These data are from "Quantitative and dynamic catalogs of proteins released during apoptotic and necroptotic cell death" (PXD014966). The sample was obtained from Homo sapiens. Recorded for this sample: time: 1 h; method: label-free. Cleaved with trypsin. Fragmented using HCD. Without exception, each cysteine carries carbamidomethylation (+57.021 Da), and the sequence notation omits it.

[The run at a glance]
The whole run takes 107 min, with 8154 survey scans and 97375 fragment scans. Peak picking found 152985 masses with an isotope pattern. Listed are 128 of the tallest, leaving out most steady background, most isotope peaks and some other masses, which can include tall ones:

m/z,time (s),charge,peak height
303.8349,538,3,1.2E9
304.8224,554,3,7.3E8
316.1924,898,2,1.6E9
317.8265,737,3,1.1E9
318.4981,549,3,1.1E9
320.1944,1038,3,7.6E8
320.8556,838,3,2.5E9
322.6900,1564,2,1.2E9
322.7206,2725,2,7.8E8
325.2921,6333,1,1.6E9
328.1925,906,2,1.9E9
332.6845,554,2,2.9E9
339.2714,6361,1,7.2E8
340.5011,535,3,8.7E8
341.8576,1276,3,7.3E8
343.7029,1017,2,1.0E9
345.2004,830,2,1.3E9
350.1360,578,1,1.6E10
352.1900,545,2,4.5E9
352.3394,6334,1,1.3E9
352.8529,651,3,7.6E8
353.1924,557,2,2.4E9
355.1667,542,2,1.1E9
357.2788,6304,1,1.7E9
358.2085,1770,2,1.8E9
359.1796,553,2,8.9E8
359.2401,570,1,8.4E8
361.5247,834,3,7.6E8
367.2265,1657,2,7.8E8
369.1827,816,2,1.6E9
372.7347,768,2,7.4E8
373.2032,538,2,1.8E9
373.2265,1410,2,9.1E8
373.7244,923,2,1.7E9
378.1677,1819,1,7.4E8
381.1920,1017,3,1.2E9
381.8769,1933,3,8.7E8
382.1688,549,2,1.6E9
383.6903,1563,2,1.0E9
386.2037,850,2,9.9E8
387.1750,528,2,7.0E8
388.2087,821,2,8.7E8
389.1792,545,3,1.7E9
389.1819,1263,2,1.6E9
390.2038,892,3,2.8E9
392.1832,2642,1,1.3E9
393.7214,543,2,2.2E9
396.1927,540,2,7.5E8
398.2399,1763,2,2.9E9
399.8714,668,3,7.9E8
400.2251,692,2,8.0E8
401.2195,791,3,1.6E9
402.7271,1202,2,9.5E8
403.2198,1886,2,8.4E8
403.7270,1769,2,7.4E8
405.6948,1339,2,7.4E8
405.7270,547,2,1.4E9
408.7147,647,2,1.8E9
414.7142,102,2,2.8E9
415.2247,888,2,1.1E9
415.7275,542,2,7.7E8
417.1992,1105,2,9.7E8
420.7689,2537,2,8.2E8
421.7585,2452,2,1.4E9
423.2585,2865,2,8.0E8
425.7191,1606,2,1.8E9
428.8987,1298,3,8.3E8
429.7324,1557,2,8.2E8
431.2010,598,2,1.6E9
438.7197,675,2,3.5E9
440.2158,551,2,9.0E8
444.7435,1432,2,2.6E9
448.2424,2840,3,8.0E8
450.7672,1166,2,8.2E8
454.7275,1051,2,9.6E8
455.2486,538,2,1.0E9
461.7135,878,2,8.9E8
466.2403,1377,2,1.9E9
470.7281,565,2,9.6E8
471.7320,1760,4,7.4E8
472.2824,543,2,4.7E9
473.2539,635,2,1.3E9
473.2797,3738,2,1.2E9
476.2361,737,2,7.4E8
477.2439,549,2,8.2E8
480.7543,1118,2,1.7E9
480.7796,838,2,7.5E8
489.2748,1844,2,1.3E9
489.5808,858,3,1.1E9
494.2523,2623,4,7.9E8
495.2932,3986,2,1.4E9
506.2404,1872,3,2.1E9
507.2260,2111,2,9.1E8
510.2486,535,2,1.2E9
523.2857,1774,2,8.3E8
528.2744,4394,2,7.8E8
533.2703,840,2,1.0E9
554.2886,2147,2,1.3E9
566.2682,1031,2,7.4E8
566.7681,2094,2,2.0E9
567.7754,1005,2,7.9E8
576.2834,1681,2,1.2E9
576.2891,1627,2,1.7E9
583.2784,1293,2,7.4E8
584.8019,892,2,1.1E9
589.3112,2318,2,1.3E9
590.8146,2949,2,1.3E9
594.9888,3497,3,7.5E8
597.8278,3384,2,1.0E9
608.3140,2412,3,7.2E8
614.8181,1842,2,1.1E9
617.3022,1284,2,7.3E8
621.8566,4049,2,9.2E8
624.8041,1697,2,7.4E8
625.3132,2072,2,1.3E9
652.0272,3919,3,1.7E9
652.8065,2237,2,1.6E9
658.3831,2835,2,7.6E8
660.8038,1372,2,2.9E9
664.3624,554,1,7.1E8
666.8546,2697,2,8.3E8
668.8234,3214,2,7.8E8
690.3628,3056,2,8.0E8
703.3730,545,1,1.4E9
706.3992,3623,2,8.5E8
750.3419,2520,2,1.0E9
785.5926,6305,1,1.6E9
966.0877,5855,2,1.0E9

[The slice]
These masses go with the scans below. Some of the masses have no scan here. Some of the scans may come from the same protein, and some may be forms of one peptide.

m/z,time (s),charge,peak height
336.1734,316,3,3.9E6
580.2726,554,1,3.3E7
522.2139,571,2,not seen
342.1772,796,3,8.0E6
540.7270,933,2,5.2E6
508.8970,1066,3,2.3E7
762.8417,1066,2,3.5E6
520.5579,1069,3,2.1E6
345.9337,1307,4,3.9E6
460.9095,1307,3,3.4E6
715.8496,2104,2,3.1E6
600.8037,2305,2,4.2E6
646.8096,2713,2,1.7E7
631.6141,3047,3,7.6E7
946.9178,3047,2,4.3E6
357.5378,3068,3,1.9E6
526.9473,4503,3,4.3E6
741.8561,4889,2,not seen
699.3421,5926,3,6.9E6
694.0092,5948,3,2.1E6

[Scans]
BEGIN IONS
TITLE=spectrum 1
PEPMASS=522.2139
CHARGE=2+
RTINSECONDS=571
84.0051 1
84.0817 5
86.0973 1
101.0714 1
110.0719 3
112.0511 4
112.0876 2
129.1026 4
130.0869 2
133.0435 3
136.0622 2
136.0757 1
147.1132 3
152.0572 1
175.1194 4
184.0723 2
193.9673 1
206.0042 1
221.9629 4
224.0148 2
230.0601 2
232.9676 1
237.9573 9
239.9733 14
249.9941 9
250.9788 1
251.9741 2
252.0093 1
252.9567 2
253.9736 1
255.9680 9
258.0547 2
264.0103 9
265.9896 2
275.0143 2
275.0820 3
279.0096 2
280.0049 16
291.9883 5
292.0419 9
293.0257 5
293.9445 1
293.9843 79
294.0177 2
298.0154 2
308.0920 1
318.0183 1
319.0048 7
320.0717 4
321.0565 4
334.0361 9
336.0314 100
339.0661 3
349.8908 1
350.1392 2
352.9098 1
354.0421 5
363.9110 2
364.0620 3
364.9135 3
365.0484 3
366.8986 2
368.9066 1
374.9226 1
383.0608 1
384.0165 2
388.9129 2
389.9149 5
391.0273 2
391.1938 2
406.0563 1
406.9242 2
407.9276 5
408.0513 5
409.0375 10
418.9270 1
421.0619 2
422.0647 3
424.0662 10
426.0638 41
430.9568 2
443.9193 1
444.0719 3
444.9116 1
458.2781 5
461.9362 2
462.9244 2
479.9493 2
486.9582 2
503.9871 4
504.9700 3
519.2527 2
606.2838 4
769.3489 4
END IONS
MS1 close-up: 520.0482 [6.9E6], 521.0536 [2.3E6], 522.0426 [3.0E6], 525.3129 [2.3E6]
Candidate peptides: {"CNYSQSER": "90%"}
Labelled peaks:
imm(Q) 101.0714
imm(R-NH3) 112.0876
a1 133.0435
imm(Y) 136.0757
y1 175.1194
b2-NH3 258.0547
b2 275.0820
y3 391.1938
y4 519.2527
y5 606.2838
y6 769.3489

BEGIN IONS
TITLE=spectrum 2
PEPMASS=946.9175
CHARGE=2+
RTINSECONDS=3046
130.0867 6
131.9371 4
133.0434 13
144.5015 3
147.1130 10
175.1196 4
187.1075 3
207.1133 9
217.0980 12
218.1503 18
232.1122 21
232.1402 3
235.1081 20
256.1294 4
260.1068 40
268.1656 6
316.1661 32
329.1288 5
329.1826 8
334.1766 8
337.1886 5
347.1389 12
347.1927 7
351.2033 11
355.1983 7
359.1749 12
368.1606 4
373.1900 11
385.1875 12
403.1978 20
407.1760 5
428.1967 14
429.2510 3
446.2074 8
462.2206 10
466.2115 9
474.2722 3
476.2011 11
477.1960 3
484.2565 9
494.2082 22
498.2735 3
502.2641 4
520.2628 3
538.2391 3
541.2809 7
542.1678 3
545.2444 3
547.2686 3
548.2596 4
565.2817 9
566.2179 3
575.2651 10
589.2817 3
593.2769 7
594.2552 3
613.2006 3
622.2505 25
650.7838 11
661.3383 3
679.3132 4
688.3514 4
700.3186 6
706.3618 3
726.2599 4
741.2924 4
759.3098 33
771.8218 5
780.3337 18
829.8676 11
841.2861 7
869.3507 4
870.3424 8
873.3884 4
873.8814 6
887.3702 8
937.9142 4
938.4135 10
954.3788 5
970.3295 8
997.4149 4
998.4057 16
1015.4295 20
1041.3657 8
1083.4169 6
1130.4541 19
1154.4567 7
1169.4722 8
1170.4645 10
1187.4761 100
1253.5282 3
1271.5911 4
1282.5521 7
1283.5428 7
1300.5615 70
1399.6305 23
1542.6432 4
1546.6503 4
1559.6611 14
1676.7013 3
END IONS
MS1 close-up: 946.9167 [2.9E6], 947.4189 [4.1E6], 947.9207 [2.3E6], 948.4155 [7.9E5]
Candidate peptides: {"FSVCVLGDQQHCDEAK": "99%"}
Labelled peaks:
y1-NH3 130.0867
imm(C(cam)) 133.0434
y1 147.1130
internal SV 187.1075
a2 207.1133
b2-H2O 217.0980
y2 218.1503
internal VC-CO 232.1122
b2 235.1081
internal VC 260.1068
b3-H2O 316.1661
internal SVC-H2O 329.1288
y3-H2O 329.1826
b3 334.1766
internal SVC 347.1389
y3 347.1927
internal VCV 359.1749
internal CVL 373.1900
internal SVCV 446.2074
y4 462.2206
a4 466.2115
b4-H2O 476.2011
b4 494.2082
internal HCDE 542.1678
a5 565.2817
b5-H2O 575.2651
b5 593.2769
y5 622.2505
y11^2 650.7838
b6-H2O 688.3514
y12^2 700.3186
b6 706.3618
y6 759.3098
y13-NH3^2 771.8218
y13^2 780.3337
y14^2 829.8676
y7-H2O 869.3507
y7-NH3 870.3424
y15^2 873.3884
y7 887.3702
parent-H2O^2 937.9142
parent-NH3^2 938.4135
y8-H2O 997.4149
y8-NH3 998.4057
y8 1015.4295
y9 1130.4541
y10-H2O 1169.4722
y10 1187.4761
b11 1271.5911
y11-H2O 1282.5521
y11-NH3 1283.5428
y11 1300.5615
y12 1399.6305
y13-NH3 1542.6432
b13 1546.6503
y13 1559.6611

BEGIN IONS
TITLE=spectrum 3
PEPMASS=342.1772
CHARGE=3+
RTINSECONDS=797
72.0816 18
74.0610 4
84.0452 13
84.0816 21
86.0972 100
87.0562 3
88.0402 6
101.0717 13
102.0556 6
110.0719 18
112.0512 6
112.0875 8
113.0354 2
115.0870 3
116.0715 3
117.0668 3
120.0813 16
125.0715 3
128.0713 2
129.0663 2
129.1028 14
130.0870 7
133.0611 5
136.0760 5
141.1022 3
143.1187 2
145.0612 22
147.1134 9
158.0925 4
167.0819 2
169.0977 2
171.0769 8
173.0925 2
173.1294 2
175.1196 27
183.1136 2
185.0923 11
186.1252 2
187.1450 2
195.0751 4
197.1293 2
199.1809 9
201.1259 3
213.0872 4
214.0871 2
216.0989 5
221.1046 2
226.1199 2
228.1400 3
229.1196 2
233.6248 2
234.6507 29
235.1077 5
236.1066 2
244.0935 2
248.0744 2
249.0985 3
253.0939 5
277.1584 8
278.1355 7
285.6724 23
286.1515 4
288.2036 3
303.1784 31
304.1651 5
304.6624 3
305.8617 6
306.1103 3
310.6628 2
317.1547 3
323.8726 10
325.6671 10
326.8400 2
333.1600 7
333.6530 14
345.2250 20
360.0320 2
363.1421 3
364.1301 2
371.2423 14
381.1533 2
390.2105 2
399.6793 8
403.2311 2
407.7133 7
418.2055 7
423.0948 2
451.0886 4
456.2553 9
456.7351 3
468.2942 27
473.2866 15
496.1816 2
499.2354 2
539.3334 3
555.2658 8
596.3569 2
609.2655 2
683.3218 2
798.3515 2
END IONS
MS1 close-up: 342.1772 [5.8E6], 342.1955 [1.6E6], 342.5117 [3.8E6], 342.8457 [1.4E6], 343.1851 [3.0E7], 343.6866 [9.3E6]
Candidate peptides: {"LLDQHDQR": "99%"}
Labelled peaks:
imm(Q-NH3) 84.0452
imm(L/I) 86.0972
imm(D) 88.0402
imm(Q) 101.0717
imm(H) 110.0719
imm(R-NH3) 112.0875
y1-NH3 158.0925
y1 175.1196
a2 199.1809
y4^2 278.1355
y2-NH3 286.1515
y2 303.1784
b5^2 304.1651
y5-H2O^2 333.1600
y5-NH3^2 333.6530
internal DQH 381.1533
y6^2 399.6793
y3 418.2055
internal DQHD 496.1816
y4 555.2658
y5 683.3218
y6 798.3515

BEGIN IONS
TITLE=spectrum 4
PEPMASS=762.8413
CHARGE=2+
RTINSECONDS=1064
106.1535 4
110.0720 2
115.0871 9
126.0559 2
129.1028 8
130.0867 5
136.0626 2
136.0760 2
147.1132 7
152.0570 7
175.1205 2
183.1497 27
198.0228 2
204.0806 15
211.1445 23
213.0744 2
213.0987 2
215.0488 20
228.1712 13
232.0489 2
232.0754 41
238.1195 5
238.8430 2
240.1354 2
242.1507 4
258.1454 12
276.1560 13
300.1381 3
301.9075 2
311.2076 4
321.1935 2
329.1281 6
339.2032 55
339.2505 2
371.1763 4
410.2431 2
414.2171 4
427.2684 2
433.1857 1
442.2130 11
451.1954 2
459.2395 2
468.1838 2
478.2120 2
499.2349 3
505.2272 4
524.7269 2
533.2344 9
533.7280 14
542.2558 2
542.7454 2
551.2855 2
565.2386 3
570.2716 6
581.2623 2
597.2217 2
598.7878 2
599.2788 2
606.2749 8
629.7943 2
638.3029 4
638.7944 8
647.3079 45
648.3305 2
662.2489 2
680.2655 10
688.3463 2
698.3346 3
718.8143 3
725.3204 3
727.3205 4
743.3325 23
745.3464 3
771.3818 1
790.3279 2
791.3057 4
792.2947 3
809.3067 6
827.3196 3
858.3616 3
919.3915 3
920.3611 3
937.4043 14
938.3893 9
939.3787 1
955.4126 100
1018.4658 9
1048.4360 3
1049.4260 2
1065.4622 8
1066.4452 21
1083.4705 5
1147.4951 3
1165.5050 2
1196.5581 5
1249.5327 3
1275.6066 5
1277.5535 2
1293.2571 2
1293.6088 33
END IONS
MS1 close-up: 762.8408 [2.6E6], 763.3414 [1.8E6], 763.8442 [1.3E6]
Candidate peptides: {"ACPLQPDHTNDEK": "99%"}
Labelled peaks:
imm(H) 110.0720
y1-H2O 129.1028
y1-NH3 130.0867
y1 147.1132
internal PL-CO 183.1497
a2 204.0806
internal PL 211.1445
b2 232.0754
internal LQ 242.1507
y2-H2O 258.1454
y2 276.1560
b3 329.1281
internal PLQ 339.2032
internal CPL 371.1763
a4 414.2171
b4 442.2130
internal PDHT 451.1954
internal DHTN 468.1838
y8^2 478.2120
internal CPLQ 499.2349
y4 505.2272
y9-H2O^2 533.2344
y9-NH3^2 533.7280
internal PLQPD 551.2855
internal PDHTN 565.2386
b5 570.2716
y10^2 598.7878
y5 606.2749
y11-H2O^2 638.3029
y11-NH3^2 638.7944
y11^2 647.3079
internal PDHTND 680.2655
internal PLQPDH 688.3463
y12-NH3^2 718.8143
y6-H2O 725.3204
y12^2 727.3205
y6 743.3325
y7 858.3616
y8-H2O 937.4043
y8-NH3 938.3893
y8 955.4126
y9-H2O 1065.4622
y9-NH3 1066.4452
y9 1083.4705
y10 1196.5581
b11 1249.5327
y11-H2O 1275.6066
y11 1293.6088

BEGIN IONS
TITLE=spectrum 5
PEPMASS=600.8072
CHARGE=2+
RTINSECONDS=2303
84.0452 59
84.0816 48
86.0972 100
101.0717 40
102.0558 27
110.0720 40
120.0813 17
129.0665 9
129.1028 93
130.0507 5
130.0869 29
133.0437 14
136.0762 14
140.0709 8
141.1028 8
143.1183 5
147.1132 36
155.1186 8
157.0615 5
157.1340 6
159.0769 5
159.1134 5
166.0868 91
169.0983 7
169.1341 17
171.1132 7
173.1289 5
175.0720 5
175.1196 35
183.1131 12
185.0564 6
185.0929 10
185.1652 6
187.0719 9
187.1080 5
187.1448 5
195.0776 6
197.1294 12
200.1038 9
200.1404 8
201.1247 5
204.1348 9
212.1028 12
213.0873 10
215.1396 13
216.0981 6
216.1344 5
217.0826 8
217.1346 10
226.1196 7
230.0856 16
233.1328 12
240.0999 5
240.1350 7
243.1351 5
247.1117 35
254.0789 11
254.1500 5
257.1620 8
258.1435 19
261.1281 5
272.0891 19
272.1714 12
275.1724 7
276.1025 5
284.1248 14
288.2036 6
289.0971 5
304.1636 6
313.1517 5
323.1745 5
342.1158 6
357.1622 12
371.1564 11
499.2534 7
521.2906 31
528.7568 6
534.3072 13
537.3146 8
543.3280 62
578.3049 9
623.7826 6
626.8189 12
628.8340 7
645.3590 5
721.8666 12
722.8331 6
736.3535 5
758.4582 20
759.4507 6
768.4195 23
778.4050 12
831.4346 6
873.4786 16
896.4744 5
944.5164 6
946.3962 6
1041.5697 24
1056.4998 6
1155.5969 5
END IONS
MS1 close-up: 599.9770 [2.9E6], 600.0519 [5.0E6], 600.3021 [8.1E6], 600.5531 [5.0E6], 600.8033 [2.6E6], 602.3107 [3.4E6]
Candidate peptides: none found

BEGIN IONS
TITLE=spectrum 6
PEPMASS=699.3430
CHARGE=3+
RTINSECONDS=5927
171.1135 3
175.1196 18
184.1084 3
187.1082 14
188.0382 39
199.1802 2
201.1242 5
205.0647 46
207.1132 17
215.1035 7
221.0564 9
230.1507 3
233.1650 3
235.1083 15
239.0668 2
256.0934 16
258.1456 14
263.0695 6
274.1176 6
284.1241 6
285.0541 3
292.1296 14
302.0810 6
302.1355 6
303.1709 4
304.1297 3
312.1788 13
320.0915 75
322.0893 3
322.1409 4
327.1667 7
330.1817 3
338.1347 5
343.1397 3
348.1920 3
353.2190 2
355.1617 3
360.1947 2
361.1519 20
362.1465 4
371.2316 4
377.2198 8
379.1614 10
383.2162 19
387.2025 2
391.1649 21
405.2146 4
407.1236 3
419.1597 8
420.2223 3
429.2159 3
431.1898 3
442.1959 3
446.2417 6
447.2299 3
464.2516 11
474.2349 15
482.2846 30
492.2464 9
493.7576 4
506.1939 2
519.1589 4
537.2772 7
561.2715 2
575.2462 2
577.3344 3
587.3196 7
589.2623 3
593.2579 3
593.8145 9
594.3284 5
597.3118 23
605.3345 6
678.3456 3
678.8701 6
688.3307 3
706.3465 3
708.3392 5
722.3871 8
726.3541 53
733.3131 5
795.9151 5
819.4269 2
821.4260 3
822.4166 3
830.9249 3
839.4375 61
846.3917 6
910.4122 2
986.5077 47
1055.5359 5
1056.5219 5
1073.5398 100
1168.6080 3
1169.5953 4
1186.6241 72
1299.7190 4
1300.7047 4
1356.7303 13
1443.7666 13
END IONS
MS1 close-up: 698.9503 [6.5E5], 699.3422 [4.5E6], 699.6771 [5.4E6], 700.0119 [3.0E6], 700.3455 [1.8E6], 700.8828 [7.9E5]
Candidate peptides: {"GM[+15.9949]DVSFSGILSFIEDVAHR": "99%"}
Labelled peaks:
internal GI 171.1135
y1 175.1196
internal VS 187.1082
internal LS 201.1242
b2 205.0647
internal SF-CO 207.1132
internal DV 215.1035
internal SF 235.1083
b3-CH4SO 256.0934
internal SGI 258.1456
internal M[+15.9949]D 263.0695
internal FSG-H2O 274.1176
internal DVS-H2O 284.1241
internal FSG 292.1296
b3-H2O 302.0810
internal DVS 302.1355
internal SFS-H2O 304.1297
y2 312.1788
b3 320.0915
internal SFS 322.1409
internal LSF-H2O 330.1817
internal LSF 348.1920
b4-CH4SO 355.1617
internal SGIL 371.2316
internal SFSG 379.1614
y3 383.2162
a4 391.1649
internal FSGI 405.2146
b4 419.1597
y7^2 420.2223
b5-CH4SO 442.1959
y4 482.2846
y8^2 493.7576
b5 506.1939
y9^2 537.2772
b6-CH4SO 589.2623
y10^2 593.8145
y5 597.3118
y12^2 678.8701
y6-H2O 708.3392
y13^2 722.3871
y6 726.3541
b8-CH4SO 733.3131
y14^2 795.9151
y7-H2O 821.4260
y7-NH3 822.4166
y15-NH3^2 830.9249
y7 839.4375
y8 986.5077
y9-H2O 1055.5359
y9-NH3 1056.5219
y9 1073.5398
y10-H2O 1168.6080
y10-NH3 1169.5953
y10 1186.6241
y11 1299.7190
y12 1356.7303
y13 1443.7666

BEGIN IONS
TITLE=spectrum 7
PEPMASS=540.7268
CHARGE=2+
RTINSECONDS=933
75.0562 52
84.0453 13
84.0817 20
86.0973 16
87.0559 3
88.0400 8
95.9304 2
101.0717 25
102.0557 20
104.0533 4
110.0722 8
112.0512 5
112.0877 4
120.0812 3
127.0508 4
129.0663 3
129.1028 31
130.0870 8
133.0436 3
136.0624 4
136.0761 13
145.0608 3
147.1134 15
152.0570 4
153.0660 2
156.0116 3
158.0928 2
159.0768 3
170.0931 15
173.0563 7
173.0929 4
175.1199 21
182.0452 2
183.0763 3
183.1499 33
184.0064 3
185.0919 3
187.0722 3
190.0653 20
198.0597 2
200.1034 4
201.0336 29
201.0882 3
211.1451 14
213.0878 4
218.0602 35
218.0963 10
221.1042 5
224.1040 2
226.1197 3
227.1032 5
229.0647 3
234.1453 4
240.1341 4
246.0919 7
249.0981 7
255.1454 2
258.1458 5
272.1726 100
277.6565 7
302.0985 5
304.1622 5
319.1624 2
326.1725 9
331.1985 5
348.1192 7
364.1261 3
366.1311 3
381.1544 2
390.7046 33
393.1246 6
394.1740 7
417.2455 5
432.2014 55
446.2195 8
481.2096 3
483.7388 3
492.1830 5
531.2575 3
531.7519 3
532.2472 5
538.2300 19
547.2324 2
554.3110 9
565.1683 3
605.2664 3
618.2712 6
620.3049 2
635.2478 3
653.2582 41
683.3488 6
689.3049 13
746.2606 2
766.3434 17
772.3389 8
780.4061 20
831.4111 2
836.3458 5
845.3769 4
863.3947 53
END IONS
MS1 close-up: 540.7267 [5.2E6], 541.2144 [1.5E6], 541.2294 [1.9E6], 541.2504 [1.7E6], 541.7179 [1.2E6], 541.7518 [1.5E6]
Candidate peptides: {"GCPLN[+0.9840]GSCSK": "99%"}
Labelled peaks:
imm(K-NH3) 84.0817
imm(L/I) 86.0973
y1-H2O 129.1028
y1-NH3 130.0870
imm(C(cam)) 133.0436
y1 147.1134
a2 190.0653
b2 218.0602
y2 234.1453
internal PLN[+0.9840] 326.1725
y3 394.1740
y8^2 432.2014
y4 481.2096
y5 538.2300
y6-H2O 635.2478
y6 653.2582
y7 766.3434
y8-H2O 845.3769
y8 863.3947

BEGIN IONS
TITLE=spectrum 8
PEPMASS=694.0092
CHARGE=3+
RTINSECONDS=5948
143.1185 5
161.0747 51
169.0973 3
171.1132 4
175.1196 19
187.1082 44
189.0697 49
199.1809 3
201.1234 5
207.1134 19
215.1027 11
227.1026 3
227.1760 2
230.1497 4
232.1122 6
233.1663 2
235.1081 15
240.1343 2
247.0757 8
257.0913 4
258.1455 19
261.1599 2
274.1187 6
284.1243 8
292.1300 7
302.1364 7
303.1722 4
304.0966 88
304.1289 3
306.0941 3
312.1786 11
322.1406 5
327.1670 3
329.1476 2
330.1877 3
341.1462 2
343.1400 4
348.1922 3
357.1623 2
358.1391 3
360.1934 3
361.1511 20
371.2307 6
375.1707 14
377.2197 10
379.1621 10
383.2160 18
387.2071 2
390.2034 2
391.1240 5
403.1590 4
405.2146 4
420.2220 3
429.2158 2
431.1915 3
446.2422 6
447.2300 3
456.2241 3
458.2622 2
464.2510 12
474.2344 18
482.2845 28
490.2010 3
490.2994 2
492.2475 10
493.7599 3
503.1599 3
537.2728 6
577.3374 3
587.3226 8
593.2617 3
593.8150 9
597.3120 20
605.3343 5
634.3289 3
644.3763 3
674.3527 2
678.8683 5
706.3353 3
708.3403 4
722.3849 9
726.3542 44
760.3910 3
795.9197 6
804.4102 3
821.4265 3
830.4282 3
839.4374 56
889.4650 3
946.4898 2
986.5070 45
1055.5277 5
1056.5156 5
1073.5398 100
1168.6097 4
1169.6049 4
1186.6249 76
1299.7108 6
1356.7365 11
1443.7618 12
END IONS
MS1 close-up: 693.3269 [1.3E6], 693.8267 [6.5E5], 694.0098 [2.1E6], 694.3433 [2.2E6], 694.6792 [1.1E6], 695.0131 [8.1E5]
Compared with scan 6, the neutral mass is about 16.00 Da lighter. Recurring here: scan 6's y10, y10^2, y11, y12, y12^2, y13, y13^2 and y14^2. Moved by the same mass: scan 6's b2 to 189.0697, b3 to 304.0966, b5 to 490.2010.
Candidate peptides: {"GMDVSFSGILSFIEDVAHR": "99%"}
Labelled peaks:
internal GI-CO 143.1185
a2 161.0747
internal VS-H2O 169.0973
internal GI 171.1132
y1 175.1196
internal VS 187.1082
b2 189.0697
internal IL-CO 199.1809
internal LS 201.1234
internal SF-CO 207.1134
internal DV 215.1027
internal IL 227.1760
internal FI-CO 233.1663
internal SF 235.1081
internal SGI-H2O 240.1343
internal MD 247.0757
internal SGI 258.1455
internal FI 261.1599
internal FSG-H2O 274.1187
internal DVS-H2O 284.1243
internal FSG 292.1300
internal DVS 302.1364
b3 304.0966
internal SFS-H2O 304.1289
y2 312.1786
internal SFS 322.1406
internal LSF 348.1922
internal SGIL 371.2307
internal SFSG 379.1621
y3 383.2160
internal FIE 390.2034
internal FSGI 405.2146
y7^2 420.2220
y4 482.2845
b5 490.2010
y8^2 493.7599
y9^2 537.2728
y10^2 593.8150
y5 597.3120
y12^2 678.8683
y6-H2O 708.3403
y13^2 722.3849
y6 726.3542
y14^2 795.9197
y7-H2O 821.4265
y15-H2O^2 830.4282
y7 839.4374
y17^2 946.4898
y8 986.5070
y9-H2O 1055.5277
y9-NH3 1056.5156
y9 1073.5398
y10-H2O 1168.6097
y10-NH3 1169.6049
y10 1186.6249
y11 1299.7108
y12 1356.7365
y13 1443.7618

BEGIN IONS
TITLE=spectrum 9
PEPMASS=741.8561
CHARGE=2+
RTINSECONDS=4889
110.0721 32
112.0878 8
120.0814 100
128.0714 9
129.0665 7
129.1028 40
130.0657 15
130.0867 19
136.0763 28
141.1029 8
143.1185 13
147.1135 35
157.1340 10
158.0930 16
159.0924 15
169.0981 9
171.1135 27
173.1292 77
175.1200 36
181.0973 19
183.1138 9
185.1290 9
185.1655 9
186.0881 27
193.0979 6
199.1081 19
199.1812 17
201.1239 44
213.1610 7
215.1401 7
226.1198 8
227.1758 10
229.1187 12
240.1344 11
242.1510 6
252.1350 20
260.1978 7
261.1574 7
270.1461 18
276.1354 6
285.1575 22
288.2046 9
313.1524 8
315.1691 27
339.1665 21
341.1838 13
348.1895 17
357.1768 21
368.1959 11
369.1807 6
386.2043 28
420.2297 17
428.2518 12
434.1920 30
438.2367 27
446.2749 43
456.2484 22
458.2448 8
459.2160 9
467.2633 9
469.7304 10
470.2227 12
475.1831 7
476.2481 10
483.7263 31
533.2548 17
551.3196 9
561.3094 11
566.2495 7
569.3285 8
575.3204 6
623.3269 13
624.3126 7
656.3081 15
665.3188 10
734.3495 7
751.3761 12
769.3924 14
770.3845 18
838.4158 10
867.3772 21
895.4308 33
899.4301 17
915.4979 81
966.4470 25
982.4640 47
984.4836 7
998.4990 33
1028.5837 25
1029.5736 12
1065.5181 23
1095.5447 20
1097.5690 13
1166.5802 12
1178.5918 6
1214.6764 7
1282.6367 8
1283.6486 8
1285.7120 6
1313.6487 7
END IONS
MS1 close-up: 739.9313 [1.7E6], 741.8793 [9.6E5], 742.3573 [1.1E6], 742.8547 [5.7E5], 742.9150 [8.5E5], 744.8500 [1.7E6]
Candidate peptides: no confident match

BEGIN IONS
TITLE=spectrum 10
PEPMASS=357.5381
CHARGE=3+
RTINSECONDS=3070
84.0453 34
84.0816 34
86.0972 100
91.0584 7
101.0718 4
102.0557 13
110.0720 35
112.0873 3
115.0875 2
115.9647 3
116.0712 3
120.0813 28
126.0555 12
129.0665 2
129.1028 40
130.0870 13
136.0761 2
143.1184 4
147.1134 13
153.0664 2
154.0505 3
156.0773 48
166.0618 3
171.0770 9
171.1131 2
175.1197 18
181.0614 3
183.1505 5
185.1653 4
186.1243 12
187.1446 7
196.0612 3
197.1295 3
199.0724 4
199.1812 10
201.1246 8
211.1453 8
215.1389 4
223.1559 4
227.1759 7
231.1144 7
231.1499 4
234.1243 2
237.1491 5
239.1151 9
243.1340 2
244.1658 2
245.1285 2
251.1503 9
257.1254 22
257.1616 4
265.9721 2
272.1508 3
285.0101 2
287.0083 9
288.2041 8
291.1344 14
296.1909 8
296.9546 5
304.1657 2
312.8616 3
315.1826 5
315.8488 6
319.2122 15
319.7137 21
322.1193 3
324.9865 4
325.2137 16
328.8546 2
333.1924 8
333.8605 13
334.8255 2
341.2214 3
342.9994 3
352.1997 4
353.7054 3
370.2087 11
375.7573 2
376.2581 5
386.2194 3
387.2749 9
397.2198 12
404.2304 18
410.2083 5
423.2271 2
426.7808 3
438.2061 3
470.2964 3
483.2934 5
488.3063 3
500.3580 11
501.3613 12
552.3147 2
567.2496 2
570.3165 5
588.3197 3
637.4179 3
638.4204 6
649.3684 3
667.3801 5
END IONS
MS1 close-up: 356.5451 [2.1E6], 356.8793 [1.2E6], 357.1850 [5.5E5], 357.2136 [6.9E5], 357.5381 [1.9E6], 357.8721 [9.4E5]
Candidate peptides: {"AGKFPSLLTH": "99%"}
Labelled peaks:
imm(K-NH3) 84.0816
imm(L/I) 86.0972
a2 101.0718
imm(H) 110.0720
imm(F) 120.0813
b2 129.0665
y1 156.0773
y2-H2O 239.1151
y2 257.1254
b3 257.1616
internal GKF 333.1924
y9^3 333.8605
y3-H2O 352.1997
y3 370.2087
b4-H2O 386.2194
b4 404.2304
y4 483.2934
y5-H2O 552.3147
b6 588.3197
y6-H2O 649.3684
y6 667.3801

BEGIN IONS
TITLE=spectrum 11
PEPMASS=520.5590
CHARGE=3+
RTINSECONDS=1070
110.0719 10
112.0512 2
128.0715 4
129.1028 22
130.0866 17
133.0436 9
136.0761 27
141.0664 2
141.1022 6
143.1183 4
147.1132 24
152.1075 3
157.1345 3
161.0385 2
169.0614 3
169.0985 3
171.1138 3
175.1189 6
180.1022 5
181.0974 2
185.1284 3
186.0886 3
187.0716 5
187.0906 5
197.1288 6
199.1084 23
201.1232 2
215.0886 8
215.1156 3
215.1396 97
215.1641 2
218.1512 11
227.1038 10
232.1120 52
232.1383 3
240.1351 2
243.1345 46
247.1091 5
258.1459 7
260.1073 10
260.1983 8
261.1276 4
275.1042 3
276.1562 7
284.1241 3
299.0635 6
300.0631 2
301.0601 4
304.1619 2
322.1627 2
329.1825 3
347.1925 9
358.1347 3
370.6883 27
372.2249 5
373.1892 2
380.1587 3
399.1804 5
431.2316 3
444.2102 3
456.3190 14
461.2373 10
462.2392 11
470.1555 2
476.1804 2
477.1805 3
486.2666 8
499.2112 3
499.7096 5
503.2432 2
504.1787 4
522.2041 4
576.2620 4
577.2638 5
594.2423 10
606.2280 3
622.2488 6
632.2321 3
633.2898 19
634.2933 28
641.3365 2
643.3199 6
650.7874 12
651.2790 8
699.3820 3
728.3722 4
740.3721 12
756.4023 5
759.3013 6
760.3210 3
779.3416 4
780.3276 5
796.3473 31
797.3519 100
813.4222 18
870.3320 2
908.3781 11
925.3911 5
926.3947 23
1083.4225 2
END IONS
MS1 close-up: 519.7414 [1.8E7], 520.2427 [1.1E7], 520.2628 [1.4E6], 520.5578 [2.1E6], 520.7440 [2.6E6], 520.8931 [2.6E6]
Relative to scan 2, this peptide measures about 333.17 Da lighter. Shared peaks include scan 2's y1, y2, y3, y5, y6 and y11^2. Shifted by that mass: that scan's b5 to 260.1073 (b2 here), b6 to 373.1892 (b3 here).
Candidate peptides: {"CVLGDQQHCDEAK": "99%"}
Labelled peaks:
imm(H) 110.0719
y1-H2O 129.1028
y1-NH3 130.0866
a1 133.0436
y1 147.1132
y2-NH3 201.1232
y2 218.1512
a2 232.1120
b2 260.1073
y3-H2O 329.1825
y3 347.1925
b3 373.1892
y6^2 380.1587
y4-H2O 444.2102
y8-H2O^2 499.2112
y8-NH3^2 499.7096
y10^2 594.2423
y5 622.2488
y11^2 650.7874
y6 759.3013
y7-NH3 870.3320

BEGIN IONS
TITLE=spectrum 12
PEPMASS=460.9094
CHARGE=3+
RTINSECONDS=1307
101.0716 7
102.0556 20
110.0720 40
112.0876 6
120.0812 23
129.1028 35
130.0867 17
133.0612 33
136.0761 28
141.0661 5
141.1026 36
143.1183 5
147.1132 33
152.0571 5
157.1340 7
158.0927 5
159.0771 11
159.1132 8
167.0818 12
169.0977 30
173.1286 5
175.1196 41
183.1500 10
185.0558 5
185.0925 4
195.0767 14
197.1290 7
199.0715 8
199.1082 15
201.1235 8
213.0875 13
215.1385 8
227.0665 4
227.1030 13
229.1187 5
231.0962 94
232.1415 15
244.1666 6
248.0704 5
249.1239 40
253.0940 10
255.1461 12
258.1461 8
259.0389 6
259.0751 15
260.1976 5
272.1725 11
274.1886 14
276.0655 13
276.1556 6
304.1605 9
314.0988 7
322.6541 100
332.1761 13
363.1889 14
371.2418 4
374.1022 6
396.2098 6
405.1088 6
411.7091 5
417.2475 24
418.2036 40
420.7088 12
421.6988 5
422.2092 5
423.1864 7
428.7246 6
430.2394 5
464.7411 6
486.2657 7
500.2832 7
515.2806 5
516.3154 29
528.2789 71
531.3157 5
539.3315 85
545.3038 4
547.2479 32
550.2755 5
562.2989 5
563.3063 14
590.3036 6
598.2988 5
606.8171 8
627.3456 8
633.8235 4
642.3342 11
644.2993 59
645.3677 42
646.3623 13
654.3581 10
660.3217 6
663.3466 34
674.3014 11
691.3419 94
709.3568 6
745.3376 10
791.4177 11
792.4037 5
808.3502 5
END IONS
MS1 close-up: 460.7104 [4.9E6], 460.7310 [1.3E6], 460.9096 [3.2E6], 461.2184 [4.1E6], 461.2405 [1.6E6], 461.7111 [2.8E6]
Candidate peptides: {"PALGNHHDPAVPR": "99%"}
Labelled peaks:
imm(H) 110.0720
imm(R-NH3) 112.0876
a2 141.1026
y1-NH3 158.0927
b2 169.0977
y1 175.1196
y2-NH3 255.1461
y2 272.1725
y3 371.2418
y7^2 396.2098
b8^2 421.6988
y8^2 464.7411
y5 539.3315
y10^2 550.2755
b6 590.3036
y11-NH3^2 598.2988
y11^2 606.8171
y12-NH3^2 633.8235
y12^2 642.3342
y6 654.3581
b7-H2O 709.3568
y7 791.4177

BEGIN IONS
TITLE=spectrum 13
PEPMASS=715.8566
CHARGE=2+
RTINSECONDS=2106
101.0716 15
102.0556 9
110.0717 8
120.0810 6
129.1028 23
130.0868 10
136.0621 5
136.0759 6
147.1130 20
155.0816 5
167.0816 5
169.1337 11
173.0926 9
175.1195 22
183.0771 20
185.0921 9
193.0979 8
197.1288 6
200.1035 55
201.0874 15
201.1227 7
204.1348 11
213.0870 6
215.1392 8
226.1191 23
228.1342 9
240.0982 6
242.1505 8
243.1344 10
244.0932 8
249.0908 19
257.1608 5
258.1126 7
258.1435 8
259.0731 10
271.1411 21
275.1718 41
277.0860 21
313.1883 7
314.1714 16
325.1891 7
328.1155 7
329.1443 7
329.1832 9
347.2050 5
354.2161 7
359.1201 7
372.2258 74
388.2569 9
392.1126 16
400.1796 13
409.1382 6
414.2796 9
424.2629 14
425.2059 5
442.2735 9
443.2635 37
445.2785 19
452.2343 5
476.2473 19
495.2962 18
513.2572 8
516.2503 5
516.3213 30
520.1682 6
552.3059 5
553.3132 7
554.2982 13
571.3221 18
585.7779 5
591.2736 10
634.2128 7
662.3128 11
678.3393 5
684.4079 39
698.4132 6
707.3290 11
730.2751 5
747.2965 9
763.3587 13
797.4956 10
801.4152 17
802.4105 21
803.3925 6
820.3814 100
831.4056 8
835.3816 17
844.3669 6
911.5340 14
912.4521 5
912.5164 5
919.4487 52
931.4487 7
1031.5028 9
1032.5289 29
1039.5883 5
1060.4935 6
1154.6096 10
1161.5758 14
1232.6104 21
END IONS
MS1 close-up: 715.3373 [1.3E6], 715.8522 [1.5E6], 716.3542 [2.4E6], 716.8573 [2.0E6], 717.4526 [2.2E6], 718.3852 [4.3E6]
Candidate peptides: {"M[+15.9949]EDQNIIQAPQK": "90%"}
Labelled peaks:
imm(Q) 101.0716
imm(E) 102.0556
y1-H2O 129.1028
y1-NH3 130.0868
y1 147.1130
b2-CH4SO 213.0870
a2 249.0908
y2-H2O 257.1608
y2-NH3 258.1435
b2-H2O 259.0731
y2 275.1718
b2 277.0860
internal IQA 313.1883
b3-CH4SO 328.1155
y3-H2O 354.2161
y3 372.2258
b3 392.1126
y4 443.2635
b4 520.1682
y5-NH3 554.2982
y5 571.3221
b5 634.2128
y6 684.4079
parent-NH3^2 707.3290
b6-NH3 730.2751
b6 747.2965
y7 797.4956
y8 911.5340
y9 1039.5883
y10 1154.6096

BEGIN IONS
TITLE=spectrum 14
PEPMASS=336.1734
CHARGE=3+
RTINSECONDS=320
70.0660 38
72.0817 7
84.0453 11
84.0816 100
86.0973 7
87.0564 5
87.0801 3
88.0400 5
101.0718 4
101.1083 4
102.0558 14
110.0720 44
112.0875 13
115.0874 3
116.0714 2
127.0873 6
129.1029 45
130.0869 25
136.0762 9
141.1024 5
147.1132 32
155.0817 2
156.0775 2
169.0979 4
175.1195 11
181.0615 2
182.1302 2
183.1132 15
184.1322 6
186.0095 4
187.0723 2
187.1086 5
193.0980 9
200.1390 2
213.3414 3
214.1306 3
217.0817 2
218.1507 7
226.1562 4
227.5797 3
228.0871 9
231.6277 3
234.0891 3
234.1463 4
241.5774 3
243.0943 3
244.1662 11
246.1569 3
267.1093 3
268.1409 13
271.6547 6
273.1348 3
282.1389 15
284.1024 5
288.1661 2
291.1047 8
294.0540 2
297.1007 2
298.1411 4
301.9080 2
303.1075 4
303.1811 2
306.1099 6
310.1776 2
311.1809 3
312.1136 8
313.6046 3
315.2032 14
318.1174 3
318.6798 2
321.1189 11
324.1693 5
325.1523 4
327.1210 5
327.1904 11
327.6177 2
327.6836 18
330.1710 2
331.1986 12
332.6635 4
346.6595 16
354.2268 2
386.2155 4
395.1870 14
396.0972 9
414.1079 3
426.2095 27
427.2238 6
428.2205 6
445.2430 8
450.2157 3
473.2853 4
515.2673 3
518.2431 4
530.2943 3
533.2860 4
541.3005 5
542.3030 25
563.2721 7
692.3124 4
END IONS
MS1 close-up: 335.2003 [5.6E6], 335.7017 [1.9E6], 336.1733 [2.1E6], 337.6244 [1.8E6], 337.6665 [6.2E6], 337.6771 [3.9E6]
Candidate peptides: {"RGPDHQ[+0.9840]PAK": "99%"}
Labelled peaks:
imm(P) 70.0660
imm(K-NH3) 84.0816
imm(D) 88.0400
imm(K) 101.1083
imm(H) 110.0720
imm(R-NH3) 112.0875
y1-H2O 129.1029
y1-NH3 130.0869
y1 147.1132
y2-H2O 200.1390
b2 214.1306
y2 218.1507
b5-H2O^2 273.1348
b5^2 282.1389
internal Q[+0.9840]PA 298.1411
b3 311.1809
y3 315.2032
parent-H2O^3 330.1710
b6^2 346.6595
b7^2 395.1870
b4 426.2095
y4-NH3 427.2238
b5 563.2721
b6 692.3124

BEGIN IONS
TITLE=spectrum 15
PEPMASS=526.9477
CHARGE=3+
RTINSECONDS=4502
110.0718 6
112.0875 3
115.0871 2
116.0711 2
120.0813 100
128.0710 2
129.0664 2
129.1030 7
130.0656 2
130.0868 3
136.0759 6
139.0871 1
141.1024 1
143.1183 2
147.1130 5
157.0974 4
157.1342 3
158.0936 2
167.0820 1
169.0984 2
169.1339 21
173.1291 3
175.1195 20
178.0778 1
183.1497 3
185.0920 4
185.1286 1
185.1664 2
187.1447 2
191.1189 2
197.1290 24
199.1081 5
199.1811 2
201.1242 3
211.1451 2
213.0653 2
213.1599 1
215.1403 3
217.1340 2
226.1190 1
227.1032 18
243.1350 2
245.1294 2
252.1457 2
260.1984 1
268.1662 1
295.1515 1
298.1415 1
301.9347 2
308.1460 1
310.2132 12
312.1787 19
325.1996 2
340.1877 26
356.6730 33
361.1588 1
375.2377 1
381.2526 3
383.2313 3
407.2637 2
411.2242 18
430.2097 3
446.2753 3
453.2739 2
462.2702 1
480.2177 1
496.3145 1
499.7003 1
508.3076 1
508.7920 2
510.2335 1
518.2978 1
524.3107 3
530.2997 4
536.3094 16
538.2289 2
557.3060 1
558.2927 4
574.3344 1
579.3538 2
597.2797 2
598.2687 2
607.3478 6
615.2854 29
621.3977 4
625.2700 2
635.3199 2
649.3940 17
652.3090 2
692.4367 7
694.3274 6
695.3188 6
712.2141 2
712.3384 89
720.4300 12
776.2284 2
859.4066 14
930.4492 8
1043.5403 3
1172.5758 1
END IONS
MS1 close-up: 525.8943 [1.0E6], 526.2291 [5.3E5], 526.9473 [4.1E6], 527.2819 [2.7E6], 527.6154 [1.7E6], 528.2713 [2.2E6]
Candidate peptides: {"PVLPELAFPSSEHR": "99%"}
Labelled peaks:
imm(H) 110.0718
imm(R-NH3) 112.0875
imm(F) 120.0813
internal PS-CO 157.0974
internal LA-CO 157.1342
y1-NH3 158.0936
internal PS-H2O 167.0820
a2 169.1339
y1 175.1195
internal LP-CO 183.1497
internal PS 185.0920
internal LA 185.1286
internal VL-CO 185.1664
b2 197.1290
internal PE-CO 199.1081
internal LP 211.1451
internal VL 213.1599
internal EL-CO 215.1403
internal FP-CO 217.1340
internal PE 227.1032
internal EL 243.1350
internal FP 245.1294
y2-NH3 295.1515
y5^2 308.1460
b3 310.2132
y2 312.1787
internal LPE 340.1877
y6^2 356.6730
b4 407.2637
internal PELA 411.2242
y7^2 430.2097
internal LPEL 453.2739
b5-H2O 518.2978
b5 536.3094
internal PSSEH 538.2289
internal PELAF 558.2927
y5-H2O 597.2797
y5 615.2854
a6 621.3977
y11^2 635.3199
b6 649.3940
a7 692.4367
y6-H2O 694.3274
y6-NH3 695.3188
y6 712.3384
b7 720.4300
y7 859.4066
y8 930.4492
y10 1172.5758

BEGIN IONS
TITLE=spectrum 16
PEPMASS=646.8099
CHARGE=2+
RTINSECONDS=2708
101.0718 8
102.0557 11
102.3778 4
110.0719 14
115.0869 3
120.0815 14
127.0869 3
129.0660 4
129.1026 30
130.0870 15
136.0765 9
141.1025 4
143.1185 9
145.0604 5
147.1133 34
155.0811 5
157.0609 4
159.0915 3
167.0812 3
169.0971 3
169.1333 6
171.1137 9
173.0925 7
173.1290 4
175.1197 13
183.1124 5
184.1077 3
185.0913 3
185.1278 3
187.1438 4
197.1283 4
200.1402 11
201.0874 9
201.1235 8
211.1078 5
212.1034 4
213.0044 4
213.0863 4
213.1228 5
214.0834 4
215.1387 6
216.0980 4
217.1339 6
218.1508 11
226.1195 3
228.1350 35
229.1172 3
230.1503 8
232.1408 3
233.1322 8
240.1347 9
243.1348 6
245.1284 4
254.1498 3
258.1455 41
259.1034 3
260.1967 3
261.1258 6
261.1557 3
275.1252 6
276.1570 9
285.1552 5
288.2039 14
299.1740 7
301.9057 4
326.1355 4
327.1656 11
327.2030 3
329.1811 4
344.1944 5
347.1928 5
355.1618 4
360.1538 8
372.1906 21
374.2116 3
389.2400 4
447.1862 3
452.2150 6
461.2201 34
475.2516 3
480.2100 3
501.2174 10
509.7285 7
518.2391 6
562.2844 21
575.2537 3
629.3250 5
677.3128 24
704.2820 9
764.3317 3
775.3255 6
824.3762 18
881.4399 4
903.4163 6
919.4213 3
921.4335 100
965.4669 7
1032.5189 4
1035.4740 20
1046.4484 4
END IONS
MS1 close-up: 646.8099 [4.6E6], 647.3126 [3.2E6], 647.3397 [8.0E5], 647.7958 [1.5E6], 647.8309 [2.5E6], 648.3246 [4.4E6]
Candidate peptides: {"SGINPFDSQEAK": "90%"}
Labelled peaks:
imm(Q) 101.0718
imm(E) 102.0557
imm(F) 120.0815
y1-H2O 129.1026
y1-NH3 130.0870
internal GI-CO 143.1185
b2 145.0604
y1 147.1133
internal GI 171.1137
internal EA-CO 173.0925
internal NP-CO 184.1077
y2-H2O 200.1402
internal EA 201.0874
y2-NH3 201.1235
internal NP 212.1034
internal SQ 216.0980
internal PF-CO 217.1339
y2 218.1508
internal IN 228.1350
a3 230.1503
b3-H2O 240.1347
internal PF 245.1284
b3 258.1455
internal GIN 285.1552
y3-H2O 329.1811
a4 344.1944
y3 347.1928
b4-NH3 355.1618
internal PFD 360.1538
b4 372.1906
internal PFDS 447.1862
b5-NH3 452.2150
y8^2 461.2201
y4 475.2516
y9-NH3^2 509.7285
y9^2 518.2391
y5 562.2844
y6 677.3128
y7 824.3762
y8-H2O 903.4163
y8 921.4335
y9 1035.4740

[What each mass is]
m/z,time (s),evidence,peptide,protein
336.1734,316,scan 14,RGPDHQ[+0.9840]PAK,ZC3HAV1
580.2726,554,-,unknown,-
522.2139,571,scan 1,CNYSQSER,ZC3HAV1
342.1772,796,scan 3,LLDQHDQR,GTF2E2
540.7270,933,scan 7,GCPLN[+0.9840]GSCSK,ZC3HAV1
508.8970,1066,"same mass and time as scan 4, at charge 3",ACPLQPDHTNDEK,PCLAF
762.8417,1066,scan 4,ACPLQPDHTNDEK,PCLAF
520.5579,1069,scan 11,CVLGDQQHCDEAK,RPL10A
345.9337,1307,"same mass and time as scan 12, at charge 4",PALGNHHDPAVPR,APBB1IP
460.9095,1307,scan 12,PALGNHHDPAVPR,APBB1IP
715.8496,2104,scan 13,M[+15.9949]EDQNIIQAPQK,WASHC2A (or a close relative)
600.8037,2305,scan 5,unknown,-
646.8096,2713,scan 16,SGINPFDSQEAK,-
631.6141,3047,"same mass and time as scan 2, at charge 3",FSVCVLGDQQHCDEAK,RPL10A
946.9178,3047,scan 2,FSVCVLGDQQHCDEAK,RPL10A
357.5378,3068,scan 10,AGKFPSLLTH,RPL10A
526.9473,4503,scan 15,PVLPELAFPSSEHR,WASHC2A (or a close relative)
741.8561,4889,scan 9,unknown,-
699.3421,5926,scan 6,GM[+15.9949]DVSFSGILSFIEDVAHR,OSGEP
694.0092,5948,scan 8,GMDVSFSGILSFIEDVAHR,OSGEP

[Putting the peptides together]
- Scans 1, 7 and 14: 3 peptides of Zinc finger CCCH-type antiviral protein 1 (ZC3HAV1, Q7Z2W4). These scans cover residues 96-103, 520-529 and 696-704 of its 902 residues.
- Scans 2, 10 and 11: 3 peptides of Large ribosomal subunit protein uL1 (RPL10A, P62906). These scans cover residues 63-78 and 131-140 of its 217 residues.
- Scans 13 and 15: 2 peptides of WASH complex subunit 2A (WASHC2A, Q641Q2). These scans cover residues 811-822 and 981-994 of its 1341 residues. Each could also come from a close relative.